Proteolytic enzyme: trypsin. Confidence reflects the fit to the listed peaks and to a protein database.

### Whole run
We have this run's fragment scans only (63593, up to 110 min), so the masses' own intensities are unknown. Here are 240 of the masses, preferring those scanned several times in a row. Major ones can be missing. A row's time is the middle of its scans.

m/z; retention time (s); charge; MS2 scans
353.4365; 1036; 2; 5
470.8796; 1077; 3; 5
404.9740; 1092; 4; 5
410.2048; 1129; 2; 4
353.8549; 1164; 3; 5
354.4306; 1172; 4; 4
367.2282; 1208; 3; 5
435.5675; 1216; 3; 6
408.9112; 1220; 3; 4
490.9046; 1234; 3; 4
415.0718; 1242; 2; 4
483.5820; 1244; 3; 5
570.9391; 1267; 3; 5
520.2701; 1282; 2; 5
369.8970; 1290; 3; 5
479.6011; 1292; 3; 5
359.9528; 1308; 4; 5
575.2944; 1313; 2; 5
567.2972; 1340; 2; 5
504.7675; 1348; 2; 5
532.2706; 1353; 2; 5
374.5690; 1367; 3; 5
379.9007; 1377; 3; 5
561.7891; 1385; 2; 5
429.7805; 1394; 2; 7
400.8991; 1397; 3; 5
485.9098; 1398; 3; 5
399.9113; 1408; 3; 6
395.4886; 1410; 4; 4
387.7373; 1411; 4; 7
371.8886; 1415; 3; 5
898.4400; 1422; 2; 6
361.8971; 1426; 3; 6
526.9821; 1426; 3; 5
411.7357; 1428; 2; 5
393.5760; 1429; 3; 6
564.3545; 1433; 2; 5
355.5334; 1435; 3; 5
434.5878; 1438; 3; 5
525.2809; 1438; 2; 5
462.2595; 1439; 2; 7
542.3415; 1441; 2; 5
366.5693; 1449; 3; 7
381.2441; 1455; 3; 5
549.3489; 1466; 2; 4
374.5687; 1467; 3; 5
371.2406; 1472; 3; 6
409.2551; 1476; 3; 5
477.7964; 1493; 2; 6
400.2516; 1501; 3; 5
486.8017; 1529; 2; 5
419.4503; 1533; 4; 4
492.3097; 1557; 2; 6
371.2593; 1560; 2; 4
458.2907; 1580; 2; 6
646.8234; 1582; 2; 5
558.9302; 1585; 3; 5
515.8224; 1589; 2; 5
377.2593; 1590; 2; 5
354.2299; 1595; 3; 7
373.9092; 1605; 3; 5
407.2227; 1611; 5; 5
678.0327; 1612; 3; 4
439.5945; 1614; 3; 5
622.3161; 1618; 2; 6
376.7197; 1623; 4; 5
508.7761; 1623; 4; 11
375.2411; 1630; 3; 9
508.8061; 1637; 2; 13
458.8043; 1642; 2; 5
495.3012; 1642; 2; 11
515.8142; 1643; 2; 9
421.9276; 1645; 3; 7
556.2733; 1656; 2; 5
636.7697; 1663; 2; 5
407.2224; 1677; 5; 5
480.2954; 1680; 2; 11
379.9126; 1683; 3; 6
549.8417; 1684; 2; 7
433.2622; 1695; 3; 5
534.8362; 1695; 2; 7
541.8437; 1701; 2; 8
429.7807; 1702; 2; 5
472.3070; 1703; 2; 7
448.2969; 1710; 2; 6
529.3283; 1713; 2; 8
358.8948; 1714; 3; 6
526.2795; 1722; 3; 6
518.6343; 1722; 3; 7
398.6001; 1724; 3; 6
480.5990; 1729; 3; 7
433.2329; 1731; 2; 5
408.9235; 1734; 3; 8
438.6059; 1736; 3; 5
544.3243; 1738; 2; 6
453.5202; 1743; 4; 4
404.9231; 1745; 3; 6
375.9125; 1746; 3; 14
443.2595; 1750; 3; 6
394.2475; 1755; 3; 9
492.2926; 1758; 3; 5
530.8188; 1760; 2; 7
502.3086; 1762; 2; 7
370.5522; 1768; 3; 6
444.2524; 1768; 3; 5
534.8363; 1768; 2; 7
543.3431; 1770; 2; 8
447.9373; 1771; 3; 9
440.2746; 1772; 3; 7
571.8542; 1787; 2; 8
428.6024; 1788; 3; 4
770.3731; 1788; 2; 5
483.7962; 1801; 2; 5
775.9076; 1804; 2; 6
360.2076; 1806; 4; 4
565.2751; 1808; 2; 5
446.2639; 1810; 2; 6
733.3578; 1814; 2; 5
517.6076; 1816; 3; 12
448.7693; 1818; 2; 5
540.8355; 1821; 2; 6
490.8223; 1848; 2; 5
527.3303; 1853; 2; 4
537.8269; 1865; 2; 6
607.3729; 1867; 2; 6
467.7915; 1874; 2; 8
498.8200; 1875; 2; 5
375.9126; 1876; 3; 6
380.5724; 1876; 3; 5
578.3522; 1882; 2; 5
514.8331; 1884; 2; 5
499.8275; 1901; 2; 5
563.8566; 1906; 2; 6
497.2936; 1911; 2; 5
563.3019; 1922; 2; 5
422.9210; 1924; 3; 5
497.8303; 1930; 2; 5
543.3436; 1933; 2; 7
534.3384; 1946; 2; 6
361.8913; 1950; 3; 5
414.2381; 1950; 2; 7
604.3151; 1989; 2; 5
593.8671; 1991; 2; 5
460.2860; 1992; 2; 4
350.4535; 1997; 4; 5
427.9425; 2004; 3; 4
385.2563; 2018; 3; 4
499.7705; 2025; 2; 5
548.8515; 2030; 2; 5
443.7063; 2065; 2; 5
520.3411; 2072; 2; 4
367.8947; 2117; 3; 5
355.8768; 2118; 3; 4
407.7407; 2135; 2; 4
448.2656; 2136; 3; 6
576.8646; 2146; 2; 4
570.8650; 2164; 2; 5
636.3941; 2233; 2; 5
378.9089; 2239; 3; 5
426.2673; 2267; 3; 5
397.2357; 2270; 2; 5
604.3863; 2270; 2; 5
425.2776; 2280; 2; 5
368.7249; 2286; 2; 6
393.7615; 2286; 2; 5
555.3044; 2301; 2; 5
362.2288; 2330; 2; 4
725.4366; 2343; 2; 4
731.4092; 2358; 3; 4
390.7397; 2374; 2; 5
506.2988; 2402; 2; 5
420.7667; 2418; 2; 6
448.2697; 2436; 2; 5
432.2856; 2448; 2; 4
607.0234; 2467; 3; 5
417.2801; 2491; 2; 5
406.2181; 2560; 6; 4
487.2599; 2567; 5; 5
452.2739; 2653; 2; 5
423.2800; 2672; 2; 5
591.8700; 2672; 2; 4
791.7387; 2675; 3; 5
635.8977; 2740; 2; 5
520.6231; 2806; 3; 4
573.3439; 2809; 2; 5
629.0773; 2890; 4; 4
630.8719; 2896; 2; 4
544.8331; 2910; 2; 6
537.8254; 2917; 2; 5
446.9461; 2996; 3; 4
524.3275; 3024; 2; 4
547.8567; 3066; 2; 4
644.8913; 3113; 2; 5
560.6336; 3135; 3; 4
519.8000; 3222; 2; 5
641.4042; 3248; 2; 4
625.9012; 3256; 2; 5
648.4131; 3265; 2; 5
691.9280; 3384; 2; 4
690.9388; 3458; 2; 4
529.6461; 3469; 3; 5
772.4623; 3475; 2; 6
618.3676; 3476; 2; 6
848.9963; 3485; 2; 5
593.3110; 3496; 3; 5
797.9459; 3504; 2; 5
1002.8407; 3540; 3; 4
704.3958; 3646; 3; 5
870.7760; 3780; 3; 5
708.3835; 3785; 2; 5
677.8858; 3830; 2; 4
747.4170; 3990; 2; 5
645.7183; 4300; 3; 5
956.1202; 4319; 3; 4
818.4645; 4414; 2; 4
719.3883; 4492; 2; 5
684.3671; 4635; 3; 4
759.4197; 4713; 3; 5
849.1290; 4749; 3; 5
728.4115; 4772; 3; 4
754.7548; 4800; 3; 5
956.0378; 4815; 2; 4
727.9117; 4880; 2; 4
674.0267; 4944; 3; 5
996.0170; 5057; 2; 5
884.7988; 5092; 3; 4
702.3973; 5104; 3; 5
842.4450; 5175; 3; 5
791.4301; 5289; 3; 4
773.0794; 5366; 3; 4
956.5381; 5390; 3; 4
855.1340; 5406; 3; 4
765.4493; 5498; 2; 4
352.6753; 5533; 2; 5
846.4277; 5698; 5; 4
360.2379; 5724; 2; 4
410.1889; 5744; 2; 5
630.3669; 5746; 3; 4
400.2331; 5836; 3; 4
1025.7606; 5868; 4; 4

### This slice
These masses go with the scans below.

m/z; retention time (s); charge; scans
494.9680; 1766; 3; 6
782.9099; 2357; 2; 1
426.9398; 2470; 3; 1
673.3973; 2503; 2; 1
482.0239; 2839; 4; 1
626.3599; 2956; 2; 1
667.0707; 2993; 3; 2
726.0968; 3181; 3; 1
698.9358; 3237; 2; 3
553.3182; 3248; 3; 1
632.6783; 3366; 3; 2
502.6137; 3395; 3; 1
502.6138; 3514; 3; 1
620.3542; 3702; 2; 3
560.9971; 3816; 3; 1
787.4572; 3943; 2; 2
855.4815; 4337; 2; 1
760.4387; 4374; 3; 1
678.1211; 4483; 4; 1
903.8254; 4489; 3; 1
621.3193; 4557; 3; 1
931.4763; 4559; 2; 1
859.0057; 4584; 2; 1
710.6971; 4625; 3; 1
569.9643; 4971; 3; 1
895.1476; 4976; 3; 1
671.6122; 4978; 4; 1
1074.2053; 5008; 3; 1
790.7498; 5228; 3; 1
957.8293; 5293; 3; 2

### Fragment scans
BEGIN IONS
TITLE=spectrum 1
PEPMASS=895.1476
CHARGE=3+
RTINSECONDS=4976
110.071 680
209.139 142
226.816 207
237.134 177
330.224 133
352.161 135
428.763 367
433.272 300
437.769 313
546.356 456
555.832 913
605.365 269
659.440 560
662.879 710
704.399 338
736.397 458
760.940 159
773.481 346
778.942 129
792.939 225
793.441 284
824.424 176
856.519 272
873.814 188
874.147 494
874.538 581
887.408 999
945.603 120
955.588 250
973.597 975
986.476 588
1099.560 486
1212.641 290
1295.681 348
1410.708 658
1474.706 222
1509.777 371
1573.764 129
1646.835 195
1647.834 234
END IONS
Fragment matches: H immonium = 110.07; int(VH-CO) = 209.14; int(VH) = 237.13; int(HVD) = 352.16; b1 = 433.27; b2 = 546.36; b7++ = 555.83; b8++ = 605.37; b3 = 659.44; b9++ = 662.88; b10++ = 736.40; b4 = 773.48; b11++ = 792.94; b11++ M+1 = 793.44; b5-H2O = 856.52; parent-CH4SO+++ = 873.81; parent-CH4SO+++ M+1 = 874.15; b5 = 874.54; y7 = 887.41; a6 = 945.60; b6-H2O = 955.59; b6 = 973.60; y8 = 986.48; y9 = 1099.56; y10 = 1212.64; y11-CH4SO = 1295.68; y12-CH4SO = 1410.71; y12 = 1474.71; y13-CH4SO = 1509.78; y13 = 1573.76; y14-CH4SO = 1646.84; y14-CH4SO M+1 = 1647.83
Best match: (tmtpro)-QLINTVHVDM(ox)LIVPLRDEEE
How sure: firm, 99%
Lower-ranked matches: none close

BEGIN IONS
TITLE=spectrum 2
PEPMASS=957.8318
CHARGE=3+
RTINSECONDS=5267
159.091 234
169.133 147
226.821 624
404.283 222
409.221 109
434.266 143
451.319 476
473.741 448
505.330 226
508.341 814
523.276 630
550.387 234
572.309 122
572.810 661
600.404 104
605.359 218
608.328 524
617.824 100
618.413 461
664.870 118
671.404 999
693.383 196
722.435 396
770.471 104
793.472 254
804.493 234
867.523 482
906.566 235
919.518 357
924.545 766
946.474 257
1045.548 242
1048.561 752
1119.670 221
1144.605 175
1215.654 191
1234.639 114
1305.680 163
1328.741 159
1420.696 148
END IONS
Fragment matches: W immonium = 159.09; b1 = 404.28; y5++ = 434.27; y1 = 451.32; b2 = 505.33; y2 = 508.34; b3-H2O = 600.40; b3 = 618.41; y3 = 671.40; y4 = 770.47; b4 = 804.49; y5 = 867.52; b5 = 919.52; y6 = 924.55; b6 = 1048.56; b7 = 1234.64; b8 = 1305.68; b9 = 1420.70
Best match: (tmtpro)-VTIWDEWADENGNLGPVYGK(tmtpro)
How sure: firm, 99%
Lower-ranked matches: none close

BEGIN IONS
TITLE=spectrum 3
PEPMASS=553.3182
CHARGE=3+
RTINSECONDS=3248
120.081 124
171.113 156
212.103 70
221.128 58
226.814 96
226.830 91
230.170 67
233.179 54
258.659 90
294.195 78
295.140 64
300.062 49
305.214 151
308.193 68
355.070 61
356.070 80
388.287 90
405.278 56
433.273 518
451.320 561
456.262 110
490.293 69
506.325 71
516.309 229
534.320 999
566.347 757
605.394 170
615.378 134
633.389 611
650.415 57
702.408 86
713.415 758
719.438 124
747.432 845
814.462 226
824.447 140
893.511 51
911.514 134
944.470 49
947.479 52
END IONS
Fragment matches: F immonium = 120.08; int(NP) = 212.10; intact tag = 305.21; a1 = 405.28; b1 = 433.27; y1 = 451.32; y5++ = 456.26; a2 = 506.33; b2-H2O = 516.31; b2 = 534.32; y2 = 566.35; a3 = 605.39; b3-H2O = 615.38; b3 = 633.39; y3 = 713.42; a4 = 719.44; b4 = 747.43; y4 = 814.46; y5-H2O = 893.51; y5 = 911.51
Best match: (tmtpro)-QTVNPTFDK(tmtpro)
How sure: firm, 99%
Lower-ranked matches: none close

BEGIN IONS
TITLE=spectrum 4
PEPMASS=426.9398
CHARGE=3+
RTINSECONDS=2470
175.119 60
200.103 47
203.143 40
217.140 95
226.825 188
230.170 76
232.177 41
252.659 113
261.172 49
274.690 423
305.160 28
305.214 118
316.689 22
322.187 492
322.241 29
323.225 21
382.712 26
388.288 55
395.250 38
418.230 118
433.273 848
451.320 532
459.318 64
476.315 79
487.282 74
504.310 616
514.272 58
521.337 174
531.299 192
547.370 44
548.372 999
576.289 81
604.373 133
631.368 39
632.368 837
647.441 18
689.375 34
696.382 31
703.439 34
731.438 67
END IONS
Fragment matches: y2++ = 274.69; intact tag = 305.21; y1 = 451.32; a2 = 476.32; b2-NH3 = 487.28; b2 = 504.31; y2 = 548.37; a4 = 604.37; b4 = 632.37; y3 = 647.44; a5 = 703.44; b5 = 731.44
Best match: (tmtpro)-AQGAVPK(tmtpro)
How sure: tentative, 50%
Lower-ranked matches: (tmtpro)-QAGAVPK(tmtpro), speculative, 5%; none of these, tentative, 45%
The order of two neighbouring residues is in doubt.

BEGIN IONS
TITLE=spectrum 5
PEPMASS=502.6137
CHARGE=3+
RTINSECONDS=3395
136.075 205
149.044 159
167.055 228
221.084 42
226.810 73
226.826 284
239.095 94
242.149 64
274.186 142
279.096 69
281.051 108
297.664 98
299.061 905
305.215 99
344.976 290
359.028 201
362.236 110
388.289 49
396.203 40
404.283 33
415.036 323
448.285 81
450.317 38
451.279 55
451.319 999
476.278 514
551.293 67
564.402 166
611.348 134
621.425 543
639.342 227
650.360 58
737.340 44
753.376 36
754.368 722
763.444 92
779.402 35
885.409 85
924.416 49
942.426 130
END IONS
Fragment matches: Y immonium = 136.08; int(YN(deam)) = 279.10; intact tag = 305.22; b1 = 362.24; a2 = 448.29; y1 = 451.32; b2 = 476.28; y2 = 564.40; a3 = 611.35; y3 = 621.43; b3 = 639.34; b4-NH3 = 737.34; b4 = 754.37; b5 = 885.41; b6-H2O = 924.42; b6 = 942.43
Best match: (tmtpro)-GNYN(deam)MGLK(tmtpro)
How sure: firm, 99%
Lower-ranked matches: none close

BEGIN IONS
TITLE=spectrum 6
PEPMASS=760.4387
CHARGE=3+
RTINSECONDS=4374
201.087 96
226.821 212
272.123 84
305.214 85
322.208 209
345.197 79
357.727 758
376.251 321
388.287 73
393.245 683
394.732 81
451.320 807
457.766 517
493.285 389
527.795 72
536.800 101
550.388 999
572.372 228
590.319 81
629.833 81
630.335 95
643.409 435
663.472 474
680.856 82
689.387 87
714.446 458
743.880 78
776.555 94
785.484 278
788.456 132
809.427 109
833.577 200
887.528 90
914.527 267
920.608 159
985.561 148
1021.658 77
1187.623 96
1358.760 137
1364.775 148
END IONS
Fragment matches: int(AE) = 201.09; int(AAE) = 272.12; intact tag = 305.21; b1 = 376.25; y1 = 451.32; y2 = 550.39; b3 = 572.37; b4 = 643.41; y3 = 663.47; b5 = 714.45; y4 = 776.56; b6 = 785.48; y5 = 833.58; b7 = 914.53; y6 = 920.61; b8 = 985.56; y7 = 1021.66; b10 = 1187.62
Best match: (tmtpro)-APVAAAEASDATSGLIVK(tmtpro)
How sure: firm, 99%
Lower-ranked matches: none close
Likely interfering peptide: (tmtpro)-GNNVVVLGTQWGDEGK(tmtpro) (3+), giving b3 = 590.32; b4 = 689.39; b5 = 788.46; y5 = 809.43; b6 = 887.53

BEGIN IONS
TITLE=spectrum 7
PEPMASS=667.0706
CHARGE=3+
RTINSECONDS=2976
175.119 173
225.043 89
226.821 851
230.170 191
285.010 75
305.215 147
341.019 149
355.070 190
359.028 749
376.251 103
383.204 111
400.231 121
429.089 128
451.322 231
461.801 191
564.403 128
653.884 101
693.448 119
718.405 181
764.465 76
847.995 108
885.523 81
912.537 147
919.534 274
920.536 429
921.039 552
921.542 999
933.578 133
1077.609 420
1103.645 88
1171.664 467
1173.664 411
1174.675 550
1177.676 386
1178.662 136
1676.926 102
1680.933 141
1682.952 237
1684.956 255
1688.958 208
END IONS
Fragment matches: intact tag = 305.22; b1 = 376.25; y1 = 451.32; b3++ = 461.80; y2 = 564.40; b7++ = 653.88; y3 = 693.45; b8++ = 718.41; y7 = 1077.61
Best match: (tmtpro)-ANK(tmtpro)PSAEELK(tmtpro)
How sure: good, 90%
Lower-ranked matches: none close

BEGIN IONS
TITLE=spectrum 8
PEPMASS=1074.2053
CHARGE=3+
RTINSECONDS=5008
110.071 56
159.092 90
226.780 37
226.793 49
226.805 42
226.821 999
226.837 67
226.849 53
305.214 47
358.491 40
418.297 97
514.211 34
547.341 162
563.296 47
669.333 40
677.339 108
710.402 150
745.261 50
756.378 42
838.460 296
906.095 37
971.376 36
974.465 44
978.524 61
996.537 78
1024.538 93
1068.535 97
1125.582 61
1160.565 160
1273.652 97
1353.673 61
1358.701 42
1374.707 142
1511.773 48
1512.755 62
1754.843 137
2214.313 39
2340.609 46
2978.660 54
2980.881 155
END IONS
Fragment matches: H immonium = 110.07; W immonium = 159.09; intact tag = 305.21; b1 = 418.30; b2 = 547.34; b3 = 710.40; y14++ = 756.38; b4 = 838.46; b14++ = 974.47; a5 = 996.54; b5 = 1024.54; parent-NH3+++ = 1068.54; b6 = 1125.58; y11 = 1160.57; y12 = 1273.65; b8 = 1353.67; y13 = 1374.71; y14 = 1511.77; y17 = 1754.84
Best match: (tmtpro)-LEYQWTNNIGDAHTIGTRPDNGMLSL
How sure: good, 90%
Lower-ranked matches: none close

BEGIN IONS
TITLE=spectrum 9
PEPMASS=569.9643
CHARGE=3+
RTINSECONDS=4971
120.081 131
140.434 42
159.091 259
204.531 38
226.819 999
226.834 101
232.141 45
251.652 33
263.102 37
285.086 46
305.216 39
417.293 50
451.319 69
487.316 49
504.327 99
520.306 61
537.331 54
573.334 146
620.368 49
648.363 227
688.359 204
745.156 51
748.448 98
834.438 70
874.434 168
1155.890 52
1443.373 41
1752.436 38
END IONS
Fragment matches: W immonium = 159.09; y2 = 232.14; intact tag = 305.22; b2 = 520.31; y5 = 573.33; a3 = 620.37; b3 = 648.36; y6 = 688.36; b4 = 834.44; y7 = 874.43
Best match: (tmtpro)-TNQWWDIVEGR
How sure: firm, 99%
Lower-ranked matches: none close

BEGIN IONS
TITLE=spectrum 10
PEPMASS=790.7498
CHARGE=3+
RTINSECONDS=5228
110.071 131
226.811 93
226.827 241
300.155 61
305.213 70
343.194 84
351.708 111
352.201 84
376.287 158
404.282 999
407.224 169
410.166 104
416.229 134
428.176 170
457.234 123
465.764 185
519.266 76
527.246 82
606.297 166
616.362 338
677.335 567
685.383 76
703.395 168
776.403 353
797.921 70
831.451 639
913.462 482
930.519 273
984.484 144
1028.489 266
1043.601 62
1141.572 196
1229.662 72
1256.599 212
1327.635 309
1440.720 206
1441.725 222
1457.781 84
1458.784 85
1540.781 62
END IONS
Fragment matches: H immonium = 110.07; int(LAD) = 300.16; intact tag = 305.21; a1 = 376.29; b1 = 404.28; int(PDSQ) = 428.18; y8++ = 457.23; y4 = 519.27; int(PDSQV) = 527.25; y5 = 606.30; b3 = 616.36; y6 = 677.34; b4-H2O = 685.38; b4 = 703.40; y7 = 776.40; b12++ = 797.92; b5 = 831.45; y8 = 913.46; b6 = 930.52; y9 = 1028.49; b7 = 1043.60; y10 = 1141.57; b9 = 1229.66; y11 = 1256.60; y12 = 1327.64; y13 = 1440.72; y13 M+1 = 1441.73; b11 = 1457.78; b11 M+1 = 1458.78
Best match: (tmtpro)-VPDSQVLADLDHVASWASR
How sure: firm, 99%
Lower-ranked matches: none close

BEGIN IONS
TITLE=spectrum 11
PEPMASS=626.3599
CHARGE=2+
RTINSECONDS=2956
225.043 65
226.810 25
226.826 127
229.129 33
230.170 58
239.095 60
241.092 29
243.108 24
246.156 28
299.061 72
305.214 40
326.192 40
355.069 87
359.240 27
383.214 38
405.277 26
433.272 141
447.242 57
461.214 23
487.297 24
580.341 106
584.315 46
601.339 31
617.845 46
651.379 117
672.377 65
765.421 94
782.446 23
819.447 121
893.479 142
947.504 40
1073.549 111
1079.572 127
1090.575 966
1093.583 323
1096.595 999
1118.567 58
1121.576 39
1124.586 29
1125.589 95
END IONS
Fragment matches: y2-NH3 = 229.13; y2 = 246.16; intact tag = 305.21; y3 = 359.24; a1 = 405.28; b1 = 433.27; int(FANQ) = 461.21; y4 = 487.30; b2 = 580.34; y5-NH3 = 584.32; y5 = 601.34; parent-NH3++ = 617.85; b3 = 651.38; y6 = 672.38; b4 = 765.42; y7 = 819.45; b5 = 893.48
Best match: (tmtpro)-QFANQLAR
How sure: firm, 99%
Lower-ranked matches: none close

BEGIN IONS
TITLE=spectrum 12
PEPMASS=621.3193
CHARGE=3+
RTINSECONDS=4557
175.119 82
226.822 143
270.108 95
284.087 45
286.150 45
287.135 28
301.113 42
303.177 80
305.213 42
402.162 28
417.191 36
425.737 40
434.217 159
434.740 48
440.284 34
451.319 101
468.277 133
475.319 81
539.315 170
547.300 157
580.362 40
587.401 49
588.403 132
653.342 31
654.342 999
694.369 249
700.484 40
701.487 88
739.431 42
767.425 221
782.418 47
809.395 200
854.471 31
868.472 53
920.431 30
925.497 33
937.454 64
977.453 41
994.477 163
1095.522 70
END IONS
Fragment matches: y1 = 175.12; y2-NH3 = 286.15; int(TGQ) = 287.14; int(GQD) = 301.11; y2 = 303.18; intact tag = 305.21; int(TGQD) = 402.16; y3-NH3 = 417.19; y3 = 434.22; a1 = 440.28; b1 = 468.28; b2 = 539.32; y4 = 547.30; b3 = 654.34; y5 = 694.37; a4 = 739.43; b4 = 767.43; y6 = 809.40; b5 = 868.47; y7-NH3 = 920.43; b6 = 925.50; y7 = 937.45; y8-NH3 = 977.45; y8 = 994.48; y9 = 1095.52
Best match: (tmtpro)-YADITGQDFLMQR
How sure: firm, 99%
Lower-ranked matches: none close

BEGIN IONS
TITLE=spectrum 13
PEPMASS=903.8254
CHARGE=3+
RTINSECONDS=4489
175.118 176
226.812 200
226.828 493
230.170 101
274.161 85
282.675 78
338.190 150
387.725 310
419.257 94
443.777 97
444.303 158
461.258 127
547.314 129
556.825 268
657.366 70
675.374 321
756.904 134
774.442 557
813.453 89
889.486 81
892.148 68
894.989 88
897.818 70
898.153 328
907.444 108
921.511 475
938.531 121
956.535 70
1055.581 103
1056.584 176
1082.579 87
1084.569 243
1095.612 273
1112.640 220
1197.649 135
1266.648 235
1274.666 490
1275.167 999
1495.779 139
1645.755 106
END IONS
Fragment matches: y1 = 175.12; b1 = 419.26; y7++ = 443.78; y3 = 444.30; b2 = 547.31; y9++ = 556.83; b3-H2O = 657.37; b3 = 675.37; y13++ = 756.90; b4 = 774.44; y14++ = 813.45; y15++ = 894.99; parent-H2O+++ = 897.82; parent-NH3+++ = 898.15; b5 = 921.51; a6 = 1056.58; b6 = 1084.57; y9-NH3 = 1095.61; y9 = 1112.64; b7 = 1197.65; y13-NH3 = 1495.78
Best match: (tmtpro)-NQQVFYIGTNQPEVLTEIRR
How sure: firm, 99%
Lower-ranked matches: none close

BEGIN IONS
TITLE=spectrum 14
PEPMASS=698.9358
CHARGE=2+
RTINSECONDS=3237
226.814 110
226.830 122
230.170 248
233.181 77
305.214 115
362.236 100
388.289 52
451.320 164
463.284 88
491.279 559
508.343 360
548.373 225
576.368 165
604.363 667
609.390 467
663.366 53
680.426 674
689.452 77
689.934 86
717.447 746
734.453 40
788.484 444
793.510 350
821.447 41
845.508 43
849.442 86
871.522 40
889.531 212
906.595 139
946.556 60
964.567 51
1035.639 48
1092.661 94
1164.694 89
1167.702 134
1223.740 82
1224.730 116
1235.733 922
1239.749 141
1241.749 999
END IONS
Fragment matches: intact tag = 305.21; b1 = 362.24; y1 = 451.32; a2 = 463.28; b2 = 491.28; y2 = 508.34; a3 = 576.37; b3 = 604.36; y3 = 609.39; y4 = 680.43; a4 = 689.45; parent-H2O++ = 689.93; b4 = 717.45; b5 = 788.48; y5 = 793.51; b6-H2O = 871.52; b6 = 889.53; y6 = 906.60; b7 = 946.56; y7 = 1035.64
Best match: (tmtpro)-GEIIATGK(tmtpro)
How sure: firm, 99%
Lower-ranked matches: none close

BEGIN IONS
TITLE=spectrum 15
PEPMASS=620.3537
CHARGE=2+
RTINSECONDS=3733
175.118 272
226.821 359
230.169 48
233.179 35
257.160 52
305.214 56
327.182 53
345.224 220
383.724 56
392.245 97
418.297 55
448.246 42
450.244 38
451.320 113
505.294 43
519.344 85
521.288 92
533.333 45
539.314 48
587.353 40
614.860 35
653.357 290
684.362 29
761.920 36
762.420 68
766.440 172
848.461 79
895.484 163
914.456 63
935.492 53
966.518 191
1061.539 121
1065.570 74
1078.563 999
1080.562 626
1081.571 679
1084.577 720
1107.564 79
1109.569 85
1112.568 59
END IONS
Fragment matches: y1 = 175.12; y2-NH3 = 257.16; intact tag = 305.21; y3 = 345.22; b1 = 392.25; b2 = 539.31; y5 = 587.35; b3 = 653.36; y6-NH3 = 684.36; b4 = 766.44; y7 = 848.46; b5 = 895.48; b6 = 966.52
Best match: (tmtpro)-SFNLEAVR
How sure: firm, 99%
Lower-ranked matches: none close

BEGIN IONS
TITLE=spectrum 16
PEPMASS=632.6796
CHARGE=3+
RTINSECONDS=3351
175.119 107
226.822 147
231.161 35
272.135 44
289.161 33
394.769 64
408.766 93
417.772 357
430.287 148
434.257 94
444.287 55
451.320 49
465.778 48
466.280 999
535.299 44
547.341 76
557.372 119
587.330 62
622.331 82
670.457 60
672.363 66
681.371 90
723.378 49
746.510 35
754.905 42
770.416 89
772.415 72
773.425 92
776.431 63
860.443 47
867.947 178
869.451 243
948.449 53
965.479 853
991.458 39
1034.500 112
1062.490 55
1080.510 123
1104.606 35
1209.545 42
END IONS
Fragment matches: y1 = 175.12; b1++ = 231.16; y2-NH3 = 272.14; y2 = 289.16; b4++ = 408.77; b5++ = 466.28; y4 = 535.30; b2-NH3 = 557.37; b8++ = 587.33; y5 = 622.33; b3-NH3 = 670.46; b10-H2O++ = 672.36; b10++ = 681.37; y6 = 723.38; b11++ = 754.91; y9-NH3 = 948.45; y9 = 965.48; y10-H2O = 1062.49; y10 = 1080.51; y11 = 1209.55
Best match: (tmtpro)-RLLEN(deam)GANTSFVNR
How sure: firm, 99%
Lower-ranked matches: none close

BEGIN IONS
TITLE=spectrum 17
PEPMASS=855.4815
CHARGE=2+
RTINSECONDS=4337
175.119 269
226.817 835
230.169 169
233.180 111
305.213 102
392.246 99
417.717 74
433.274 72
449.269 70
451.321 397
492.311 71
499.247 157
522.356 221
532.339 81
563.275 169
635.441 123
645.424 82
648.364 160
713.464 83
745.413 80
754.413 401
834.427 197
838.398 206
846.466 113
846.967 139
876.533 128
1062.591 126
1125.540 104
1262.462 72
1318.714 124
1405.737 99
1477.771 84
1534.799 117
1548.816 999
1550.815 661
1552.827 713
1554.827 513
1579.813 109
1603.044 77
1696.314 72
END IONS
Fragment matches: y1 = 175.12; intact tag = 305.21; b1 = 392.25; b2 = 449.27; a3 = 492.31; b4 = 648.36; y7 = 713.46; b6 = 834.43; parent-H2O++ = 846.47; parent-NH3++ = 846.97; y8 = 876.53; y10 = 1062.59; b9 = 1125.54; y13 = 1318.71; b12-NH3 = 1405.74
Best match: (tmtpro)-SGAQGEYAGLLAIR
How sure: firm, 99%
Lower-ranked matches: none close

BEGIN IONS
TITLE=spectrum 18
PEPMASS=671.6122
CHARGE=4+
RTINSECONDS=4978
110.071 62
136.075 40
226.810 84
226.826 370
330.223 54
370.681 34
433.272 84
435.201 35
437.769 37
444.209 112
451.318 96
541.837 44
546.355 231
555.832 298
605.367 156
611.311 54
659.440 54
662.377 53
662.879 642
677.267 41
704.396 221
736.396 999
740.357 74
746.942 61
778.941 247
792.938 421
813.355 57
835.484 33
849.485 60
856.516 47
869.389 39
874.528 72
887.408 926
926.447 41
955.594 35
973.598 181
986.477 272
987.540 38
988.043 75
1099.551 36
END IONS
Same neutral mass as scan 1, at another charge and at about the same time. The peaks in common include scan 1's b7++, b8++, b9++, b10++, b11++, y7, y8 and y9.
Fragment matches: H immonium = 110.07; b1 = 433.27; y7-H2O++ = 435.20; y7++ = 444.21; b2 = 546.36; b7++ = 555.83; b8++ = 605.37; int(PLRDE) = 611.31; b3 = 659.44; b9++ = 662.88; y5 = 677.27; b10++ = 736.40; int(PLRDEE) = 740.36; b11++ = 792.94; b12++ = 849.49; b5-H2O = 856.52; b5 = 874.53; y7 = 887.41; b6-H2O = 955.59; b6 = 973.60; y8 = 986.48; y9 = 1099.55
Best match: (tmtpro)-QLINTVHVDM(ox)LIVPLRDEEE
How sure: firm, 99%
Lower-ranked matches: none close

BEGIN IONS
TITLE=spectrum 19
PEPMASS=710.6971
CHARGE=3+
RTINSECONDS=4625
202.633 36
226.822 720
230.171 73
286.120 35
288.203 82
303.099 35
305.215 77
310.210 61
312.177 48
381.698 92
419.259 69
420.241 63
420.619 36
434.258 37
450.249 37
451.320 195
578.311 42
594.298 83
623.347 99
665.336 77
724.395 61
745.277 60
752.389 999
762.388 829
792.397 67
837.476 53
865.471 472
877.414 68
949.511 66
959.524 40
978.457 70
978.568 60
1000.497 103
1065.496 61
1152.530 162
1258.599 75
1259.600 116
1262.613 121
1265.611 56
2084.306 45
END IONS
Fragment matches: intact tag = 305.22; y7++ = 381.70; b1 = 419.26; y3 = 450.25; y5 = 594.30; b3 = 623.35; y6 = 665.34; a4 = 724.40; b4 = 752.39; y7 = 762.39; a5 = 837.48; b5 = 865.47; y8 = 877.41; y9 = 978.46; y10 = 1065.50; y11 = 1152.53; y12 = 1265.61
Best match: (tmtpro)-NFGEIISSTDPAGSFQR
How sure: firm, 99%
Lower-ranked matches: none close

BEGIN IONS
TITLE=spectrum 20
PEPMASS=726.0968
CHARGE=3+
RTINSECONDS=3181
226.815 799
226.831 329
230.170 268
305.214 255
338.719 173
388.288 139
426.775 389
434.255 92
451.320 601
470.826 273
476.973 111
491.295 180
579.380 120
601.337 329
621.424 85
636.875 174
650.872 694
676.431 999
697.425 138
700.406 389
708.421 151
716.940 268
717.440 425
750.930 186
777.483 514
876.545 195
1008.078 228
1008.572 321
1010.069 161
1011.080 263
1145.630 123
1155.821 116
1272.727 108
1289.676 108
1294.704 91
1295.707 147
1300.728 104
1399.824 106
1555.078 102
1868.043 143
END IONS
Fragment matches: intact tag = 305.21; y3++ = 338.72; b2++ = 426.78; y1 = 451.32; b3++ = 491.30; y2 = 579.38; b5++ = 601.34; b6++ = 650.87; y3 = 676.43; b7++ = 700.41; b8++ = 750.93; y4 = 777.48; y5 = 876.55; b6 = 1300.73
Best match: (tmtpro)-K(tmtpro)N(deam)EGYVVTPQK(tmtpro)
How sure: firm, 99%
Lower-ranked matches: none close

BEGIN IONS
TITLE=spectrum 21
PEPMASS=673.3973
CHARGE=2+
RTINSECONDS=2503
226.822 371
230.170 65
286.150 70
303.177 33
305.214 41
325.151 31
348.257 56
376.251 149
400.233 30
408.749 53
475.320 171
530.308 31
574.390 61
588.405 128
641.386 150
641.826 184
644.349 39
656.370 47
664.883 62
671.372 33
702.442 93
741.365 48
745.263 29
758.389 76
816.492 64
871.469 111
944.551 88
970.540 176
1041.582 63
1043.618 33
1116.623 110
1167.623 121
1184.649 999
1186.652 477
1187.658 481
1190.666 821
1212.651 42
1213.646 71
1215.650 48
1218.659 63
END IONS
Fragment matches: y2-NH3 = 286.15; y2 = 303.18; intact tag = 305.21; a1 = 348.26; b1 = 376.25; b2 = 475.32; y4 = 530.31; b3 = 588.41; y5 = 644.35; parent-NH3++ = 664.88; b4 = 702.44; y6-NH3 = 741.37; y6 = 758.39; b5 = 816.49; y7 = 871.47; b6 = 944.55; y8 = 970.54; b7 = 1043.62
Best match: (tmtpro)-AVLNNQVQR
How sure: firm, 99%
Lower-ranked matches: none close

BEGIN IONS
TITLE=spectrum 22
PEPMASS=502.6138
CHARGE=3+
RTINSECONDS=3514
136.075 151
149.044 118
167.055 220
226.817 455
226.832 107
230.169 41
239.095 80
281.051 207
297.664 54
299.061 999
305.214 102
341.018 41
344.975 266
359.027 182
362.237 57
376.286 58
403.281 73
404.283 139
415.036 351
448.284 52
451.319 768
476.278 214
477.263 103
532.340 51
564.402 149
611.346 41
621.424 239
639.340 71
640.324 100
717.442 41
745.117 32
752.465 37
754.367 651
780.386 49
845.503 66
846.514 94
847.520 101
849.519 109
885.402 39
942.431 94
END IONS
Same precursor as scan 5, but 2 min later. The peaks in common include scan 5's b2, b3, b4, b5, b6, y1, y2 and y3.
Fragment matches: Y immonium = 136.08; intact tag = 305.21; b1 = 362.24; a2 = 448.28; y1 = 451.32; b2 = 476.28; y2 = 564.40; a3 = 611.35; y3 = 621.42; b3 = 639.34; y4 = 752.47; b4 = 754.37; b5 = 885.40; b6 = 942.43
Best match: (tmtpro)-GNYN(deam)MGLK(tmtpro)
How sure: good, 85%
Lower-ranked matches: (tmtpro)-GN(deam)YNMGLK(tmtpro), speculative, 10%
Same sequence; the site is what is uncertain.

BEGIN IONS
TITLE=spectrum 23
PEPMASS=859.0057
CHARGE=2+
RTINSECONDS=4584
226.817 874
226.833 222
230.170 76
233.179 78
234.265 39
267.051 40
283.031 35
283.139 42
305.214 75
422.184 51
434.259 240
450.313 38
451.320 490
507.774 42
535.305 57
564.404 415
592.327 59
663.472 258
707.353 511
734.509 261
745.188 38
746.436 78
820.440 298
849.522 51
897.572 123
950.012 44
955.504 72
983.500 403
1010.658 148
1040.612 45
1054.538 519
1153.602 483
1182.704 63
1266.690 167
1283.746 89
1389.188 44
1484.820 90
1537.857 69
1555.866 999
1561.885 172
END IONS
Fragment matches: intact tag = 305.21; b1 = 434.26; y1 = 451.32; b2 = 535.31; y2 = 564.40; b3 = 592.33; y3 = 663.47; b4 = 707.35; y4 = 734.51; b5 = 820.44; y5 = 897.57; a6 = 955.50; b6 = 983.50; y6 = 1010.66; b7 = 1054.54; b8 = 1153.60; y8 = 1182.70; b9 = 1266.69; y9 = 1283.75
Best match: (tmtpro)-Q(deam)TGDLYAVLK(tmtpro)
How sure: firm, 99%
Lower-ranked matches: none close

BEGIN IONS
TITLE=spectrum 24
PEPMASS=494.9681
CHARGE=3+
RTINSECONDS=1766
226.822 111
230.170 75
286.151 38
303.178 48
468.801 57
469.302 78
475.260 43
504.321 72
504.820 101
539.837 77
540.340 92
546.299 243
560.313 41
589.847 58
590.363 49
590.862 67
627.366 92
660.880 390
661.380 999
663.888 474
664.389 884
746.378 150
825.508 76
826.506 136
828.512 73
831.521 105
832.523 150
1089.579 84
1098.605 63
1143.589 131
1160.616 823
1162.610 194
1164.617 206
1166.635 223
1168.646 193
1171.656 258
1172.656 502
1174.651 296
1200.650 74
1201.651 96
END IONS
Fragment matches: y2-NH3 = 286.15; y2 = 303.18; b3++ = 469.30; y4 = 475.26; b4++ = 504.82; b5++ = 540.34; y5 = 546.30; b6++ = 590.86; y7 = 746.38
Best match: (tmtpro)-K(tmtpro)AEAATQR
How sure: good, 90%
Lower-ranked matches: none close

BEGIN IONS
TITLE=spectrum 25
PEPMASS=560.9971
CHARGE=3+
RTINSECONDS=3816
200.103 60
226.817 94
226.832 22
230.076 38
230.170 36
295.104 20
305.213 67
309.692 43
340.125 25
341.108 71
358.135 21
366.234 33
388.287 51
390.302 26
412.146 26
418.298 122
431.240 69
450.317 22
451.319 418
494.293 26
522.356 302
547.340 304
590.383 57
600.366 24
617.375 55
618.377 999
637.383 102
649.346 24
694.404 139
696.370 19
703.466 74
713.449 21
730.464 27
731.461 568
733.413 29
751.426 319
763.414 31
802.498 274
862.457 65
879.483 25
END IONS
Fragment matches: int(AQ) = 200.10; int(GGD) = 230.08; intact tag = 305.21; int(QGGD) = 358.14; a1 = 390.30; b1 = 418.30; y6-H2O++ = 431.24; y1 = 451.32; y2 = 522.36; b2 = 547.34; a3 = 590.38; b3-H2O = 600.37; b3 = 618.38; y3 = 637.38; y4 = 694.40; a4 = 703.47; b4-H2O = 713.45; b4 = 731.46; y5-H2O = 733.41; y5 = 751.43; b5 = 802.50; y6-NH3 = 862.46; y6 = 879.48
Best match: (tmtpro)-LEALAQGGDAK(tmtpro)
How sure: firm, 99%
Lower-ranked matches: none close

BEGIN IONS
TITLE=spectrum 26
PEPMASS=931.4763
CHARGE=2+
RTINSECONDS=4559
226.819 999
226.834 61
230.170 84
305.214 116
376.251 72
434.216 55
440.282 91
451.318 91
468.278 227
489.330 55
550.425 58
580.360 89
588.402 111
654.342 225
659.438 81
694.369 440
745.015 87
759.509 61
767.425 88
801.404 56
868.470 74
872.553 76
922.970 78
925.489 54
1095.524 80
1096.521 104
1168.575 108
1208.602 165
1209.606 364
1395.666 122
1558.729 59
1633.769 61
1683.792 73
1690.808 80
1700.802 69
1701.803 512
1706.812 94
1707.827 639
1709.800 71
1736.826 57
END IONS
Same neutral mass as scan 12, at another charge and at about the same time. Recurring here: that scan's b1, b3, b4, b5, b6, y3, y5 and y9.
Fragment matches: intact tag = 305.21; y3 = 434.22; a1 = 440.28; b1 = 468.28; b3 = 654.34; y5 = 694.37; b4 = 767.43; b5 = 868.47; parent-NH3++ = 922.97; b6 = 925.49; y9 = 1095.52; y9 M+1 = 1096.52; b8 = 1168.58; y10 = 1208.60
Best match: (tmtpro)-YADITGQDFLMQR
How sure: firm, 99%
Lower-ranked matches: none close

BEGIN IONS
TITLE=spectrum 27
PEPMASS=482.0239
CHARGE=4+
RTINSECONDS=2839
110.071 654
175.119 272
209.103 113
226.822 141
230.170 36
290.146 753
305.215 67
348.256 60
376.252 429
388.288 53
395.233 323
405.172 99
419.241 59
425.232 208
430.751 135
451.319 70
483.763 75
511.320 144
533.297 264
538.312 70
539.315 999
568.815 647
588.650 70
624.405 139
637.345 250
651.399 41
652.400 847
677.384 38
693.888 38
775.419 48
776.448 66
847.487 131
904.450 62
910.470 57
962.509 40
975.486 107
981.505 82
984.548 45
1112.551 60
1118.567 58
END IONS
Fragment matches: H immonium = 110.07; y1 = 175.12; int(HA) = 209.10; y2 = 290.15; intact tag = 305.22; a1 = 348.26; b1 = 376.25; b4++ = 395.23; y3 = 405.17; y4++ = 419.24; y8+++ = 425.23; b5++ = 430.75; y5++ = 483.76; a2 = 511.32; y6++ = 533.30; b2 = 539.32; y7++ = 568.82; a3 = 624.41; y8++ = 637.35; b3 = 652.40; y9++ = 693.89; y10++ = 775.42; int(VEK(tmtpro)N(deam)) = 776.45
Best match: (tmtpro)-AYIHAVEK(tmtpro)N(deam)DR
How sure: firm, 99%
Lower-ranked matches: none close

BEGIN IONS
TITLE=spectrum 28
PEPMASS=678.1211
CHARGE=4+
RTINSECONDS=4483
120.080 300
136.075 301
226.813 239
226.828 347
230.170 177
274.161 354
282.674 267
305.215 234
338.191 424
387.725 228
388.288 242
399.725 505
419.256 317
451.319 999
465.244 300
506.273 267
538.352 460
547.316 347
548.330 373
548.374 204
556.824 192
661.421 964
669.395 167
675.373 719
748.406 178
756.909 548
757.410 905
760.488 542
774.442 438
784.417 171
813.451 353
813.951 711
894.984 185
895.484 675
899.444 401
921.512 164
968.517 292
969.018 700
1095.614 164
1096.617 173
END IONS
Same neutral mass as scan 13, at another charge and at about the same time. Shared peaks include scan 13's b2, b3, b4, b5, y9++, y13++, y14++ and y15++.
Fragment matches: F immonium = 120.08; Y immonium = 136.08; intact tag = 305.22; b1 = 419.26; b2 = 547.32; y9++ = 556.82; b3 = 675.37; y13++ = 756.91; b4-NH3 = 757.41; b4 = 774.44; y14++ = 813.45; y15++ = 894.98; b5 = 921.51; y16++ = 968.52; y9-NH3 = 1095.61; y9-NH3 M+1 = 1096.62
Best match: (tmtpro)-NQQVFYIGTNQPEVLTEIRR
How sure: good, 90%
Lower-ranked matches: none close

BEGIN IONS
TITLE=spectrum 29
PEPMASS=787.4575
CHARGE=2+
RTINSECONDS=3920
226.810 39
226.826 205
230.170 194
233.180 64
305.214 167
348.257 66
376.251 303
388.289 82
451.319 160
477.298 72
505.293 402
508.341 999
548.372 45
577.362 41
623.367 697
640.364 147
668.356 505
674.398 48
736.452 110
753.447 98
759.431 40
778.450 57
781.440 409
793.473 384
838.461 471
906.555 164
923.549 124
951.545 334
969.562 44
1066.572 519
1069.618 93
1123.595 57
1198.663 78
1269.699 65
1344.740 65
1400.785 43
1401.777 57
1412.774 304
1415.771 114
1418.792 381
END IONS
Fragment matches: nothing assigned
Best match: no peptide assigned

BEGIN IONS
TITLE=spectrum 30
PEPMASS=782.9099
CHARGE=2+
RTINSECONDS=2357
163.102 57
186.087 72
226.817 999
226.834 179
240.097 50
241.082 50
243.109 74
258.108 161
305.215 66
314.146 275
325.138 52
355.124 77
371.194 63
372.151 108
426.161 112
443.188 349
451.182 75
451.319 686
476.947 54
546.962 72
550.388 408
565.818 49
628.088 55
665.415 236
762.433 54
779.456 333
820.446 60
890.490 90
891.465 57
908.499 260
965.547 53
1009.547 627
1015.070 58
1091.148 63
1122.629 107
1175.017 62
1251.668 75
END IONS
Fragment matches: b2 = 186.09; int(QE-H2O) = 240.10; int(NQ) = 243.11; int(QE) = 258.11; intact tag = 305.22; b3 = 314.15; int(QEI) = 371.19; int(NQE) = 372.15; b4-NH3 = 426.16; b4 = 443.19; y1 = 451.32; y2 = 550.39; y3 = 665.42; y4-NH3 = 762.43; y4 = 779.46; y5-H2O = 890.49; y5-NH3 = 891.47; y5 = 908.50; y6 = 1009.55; y7 = 1122.63; y8 = 1251.67
Best match: ANQEITENDVK(tmtpro)
How sure: firm, 99%
Lower-ranked matches: none close

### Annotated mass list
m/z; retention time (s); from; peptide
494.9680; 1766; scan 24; (tmtpro)-K(tmtpro)AEAATQR
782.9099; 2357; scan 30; ANQEITENDVK(tmtpro)
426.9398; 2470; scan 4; (tmtpro)-AQGAVPK(tmtpro) (uncertain)
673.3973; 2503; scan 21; (tmtpro)-AVLNNQVQR
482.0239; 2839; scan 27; (tmtpro)-AYIHAVEK(tmtpro)N(deam)DR
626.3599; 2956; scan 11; (tmtpro)-QFANQLAR
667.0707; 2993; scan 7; (tmtpro)-ANK(tmtpro)PSAEELK(tmtpro)
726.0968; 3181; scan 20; (tmtpro)-K(tmtpro)N(deam)EGYVVTPQK(tmtpro)
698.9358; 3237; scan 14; (tmtpro)-GEIIATGK(tmtpro)
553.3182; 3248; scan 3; (tmtpro)-QTVNPTFDK(tmtpro)
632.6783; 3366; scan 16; (tmtpro)-RLLEN(deam)GANTSFVNR
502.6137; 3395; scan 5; (tmtpro)-GNYN(deam)MGLK(tmtpro)
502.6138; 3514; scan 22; (tmtpro)-GNYN(deam)MGLK(tmtpro) (site uncertain)
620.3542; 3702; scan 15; (tmtpro)-SFNLEAVR
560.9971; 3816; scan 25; (tmtpro)-LEALAQGGDAK(tmtpro)
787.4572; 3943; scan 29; unknown
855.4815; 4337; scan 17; (tmtpro)-SGAQGEYAGLLAIR
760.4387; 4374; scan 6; (tmtpro)-APVAAAEASDATSGLIVK(tmtpro)
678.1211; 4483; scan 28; (tmtpro)-NQQVFYIGTNQPEVLTEIRR
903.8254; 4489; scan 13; (tmtpro)-NQQVFYIGTNQPEVLTEIRR
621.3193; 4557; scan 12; (tmtpro)-YADITGQDFLMQR
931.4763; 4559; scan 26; (tmtpro)-YADITGQDFLMQR
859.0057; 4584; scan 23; (tmtpro)-Q(deam)TGDLYAVLK(tmtpro)
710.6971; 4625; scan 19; (tmtpro)-NFGEIISSTDPAGSFQR
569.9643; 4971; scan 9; (tmtpro)-TNQWWDIVEGR
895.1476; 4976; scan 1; (tmtpro)-QLINTVHVDM(ox)LIVPLRDEEE
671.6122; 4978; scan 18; (tmtpro)-QLINTVHVDM(ox)LIVPLRDEEE
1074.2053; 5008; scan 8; (tmtpro)-LEYQWTNNIGDAHTIGTRPDNGMLSL
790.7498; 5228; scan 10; (tmtpro)-VPDSQVLADLDHVASWASR
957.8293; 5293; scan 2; (tmtpro)-VTIWDEWADENGNLGPVYGK(tmtpro)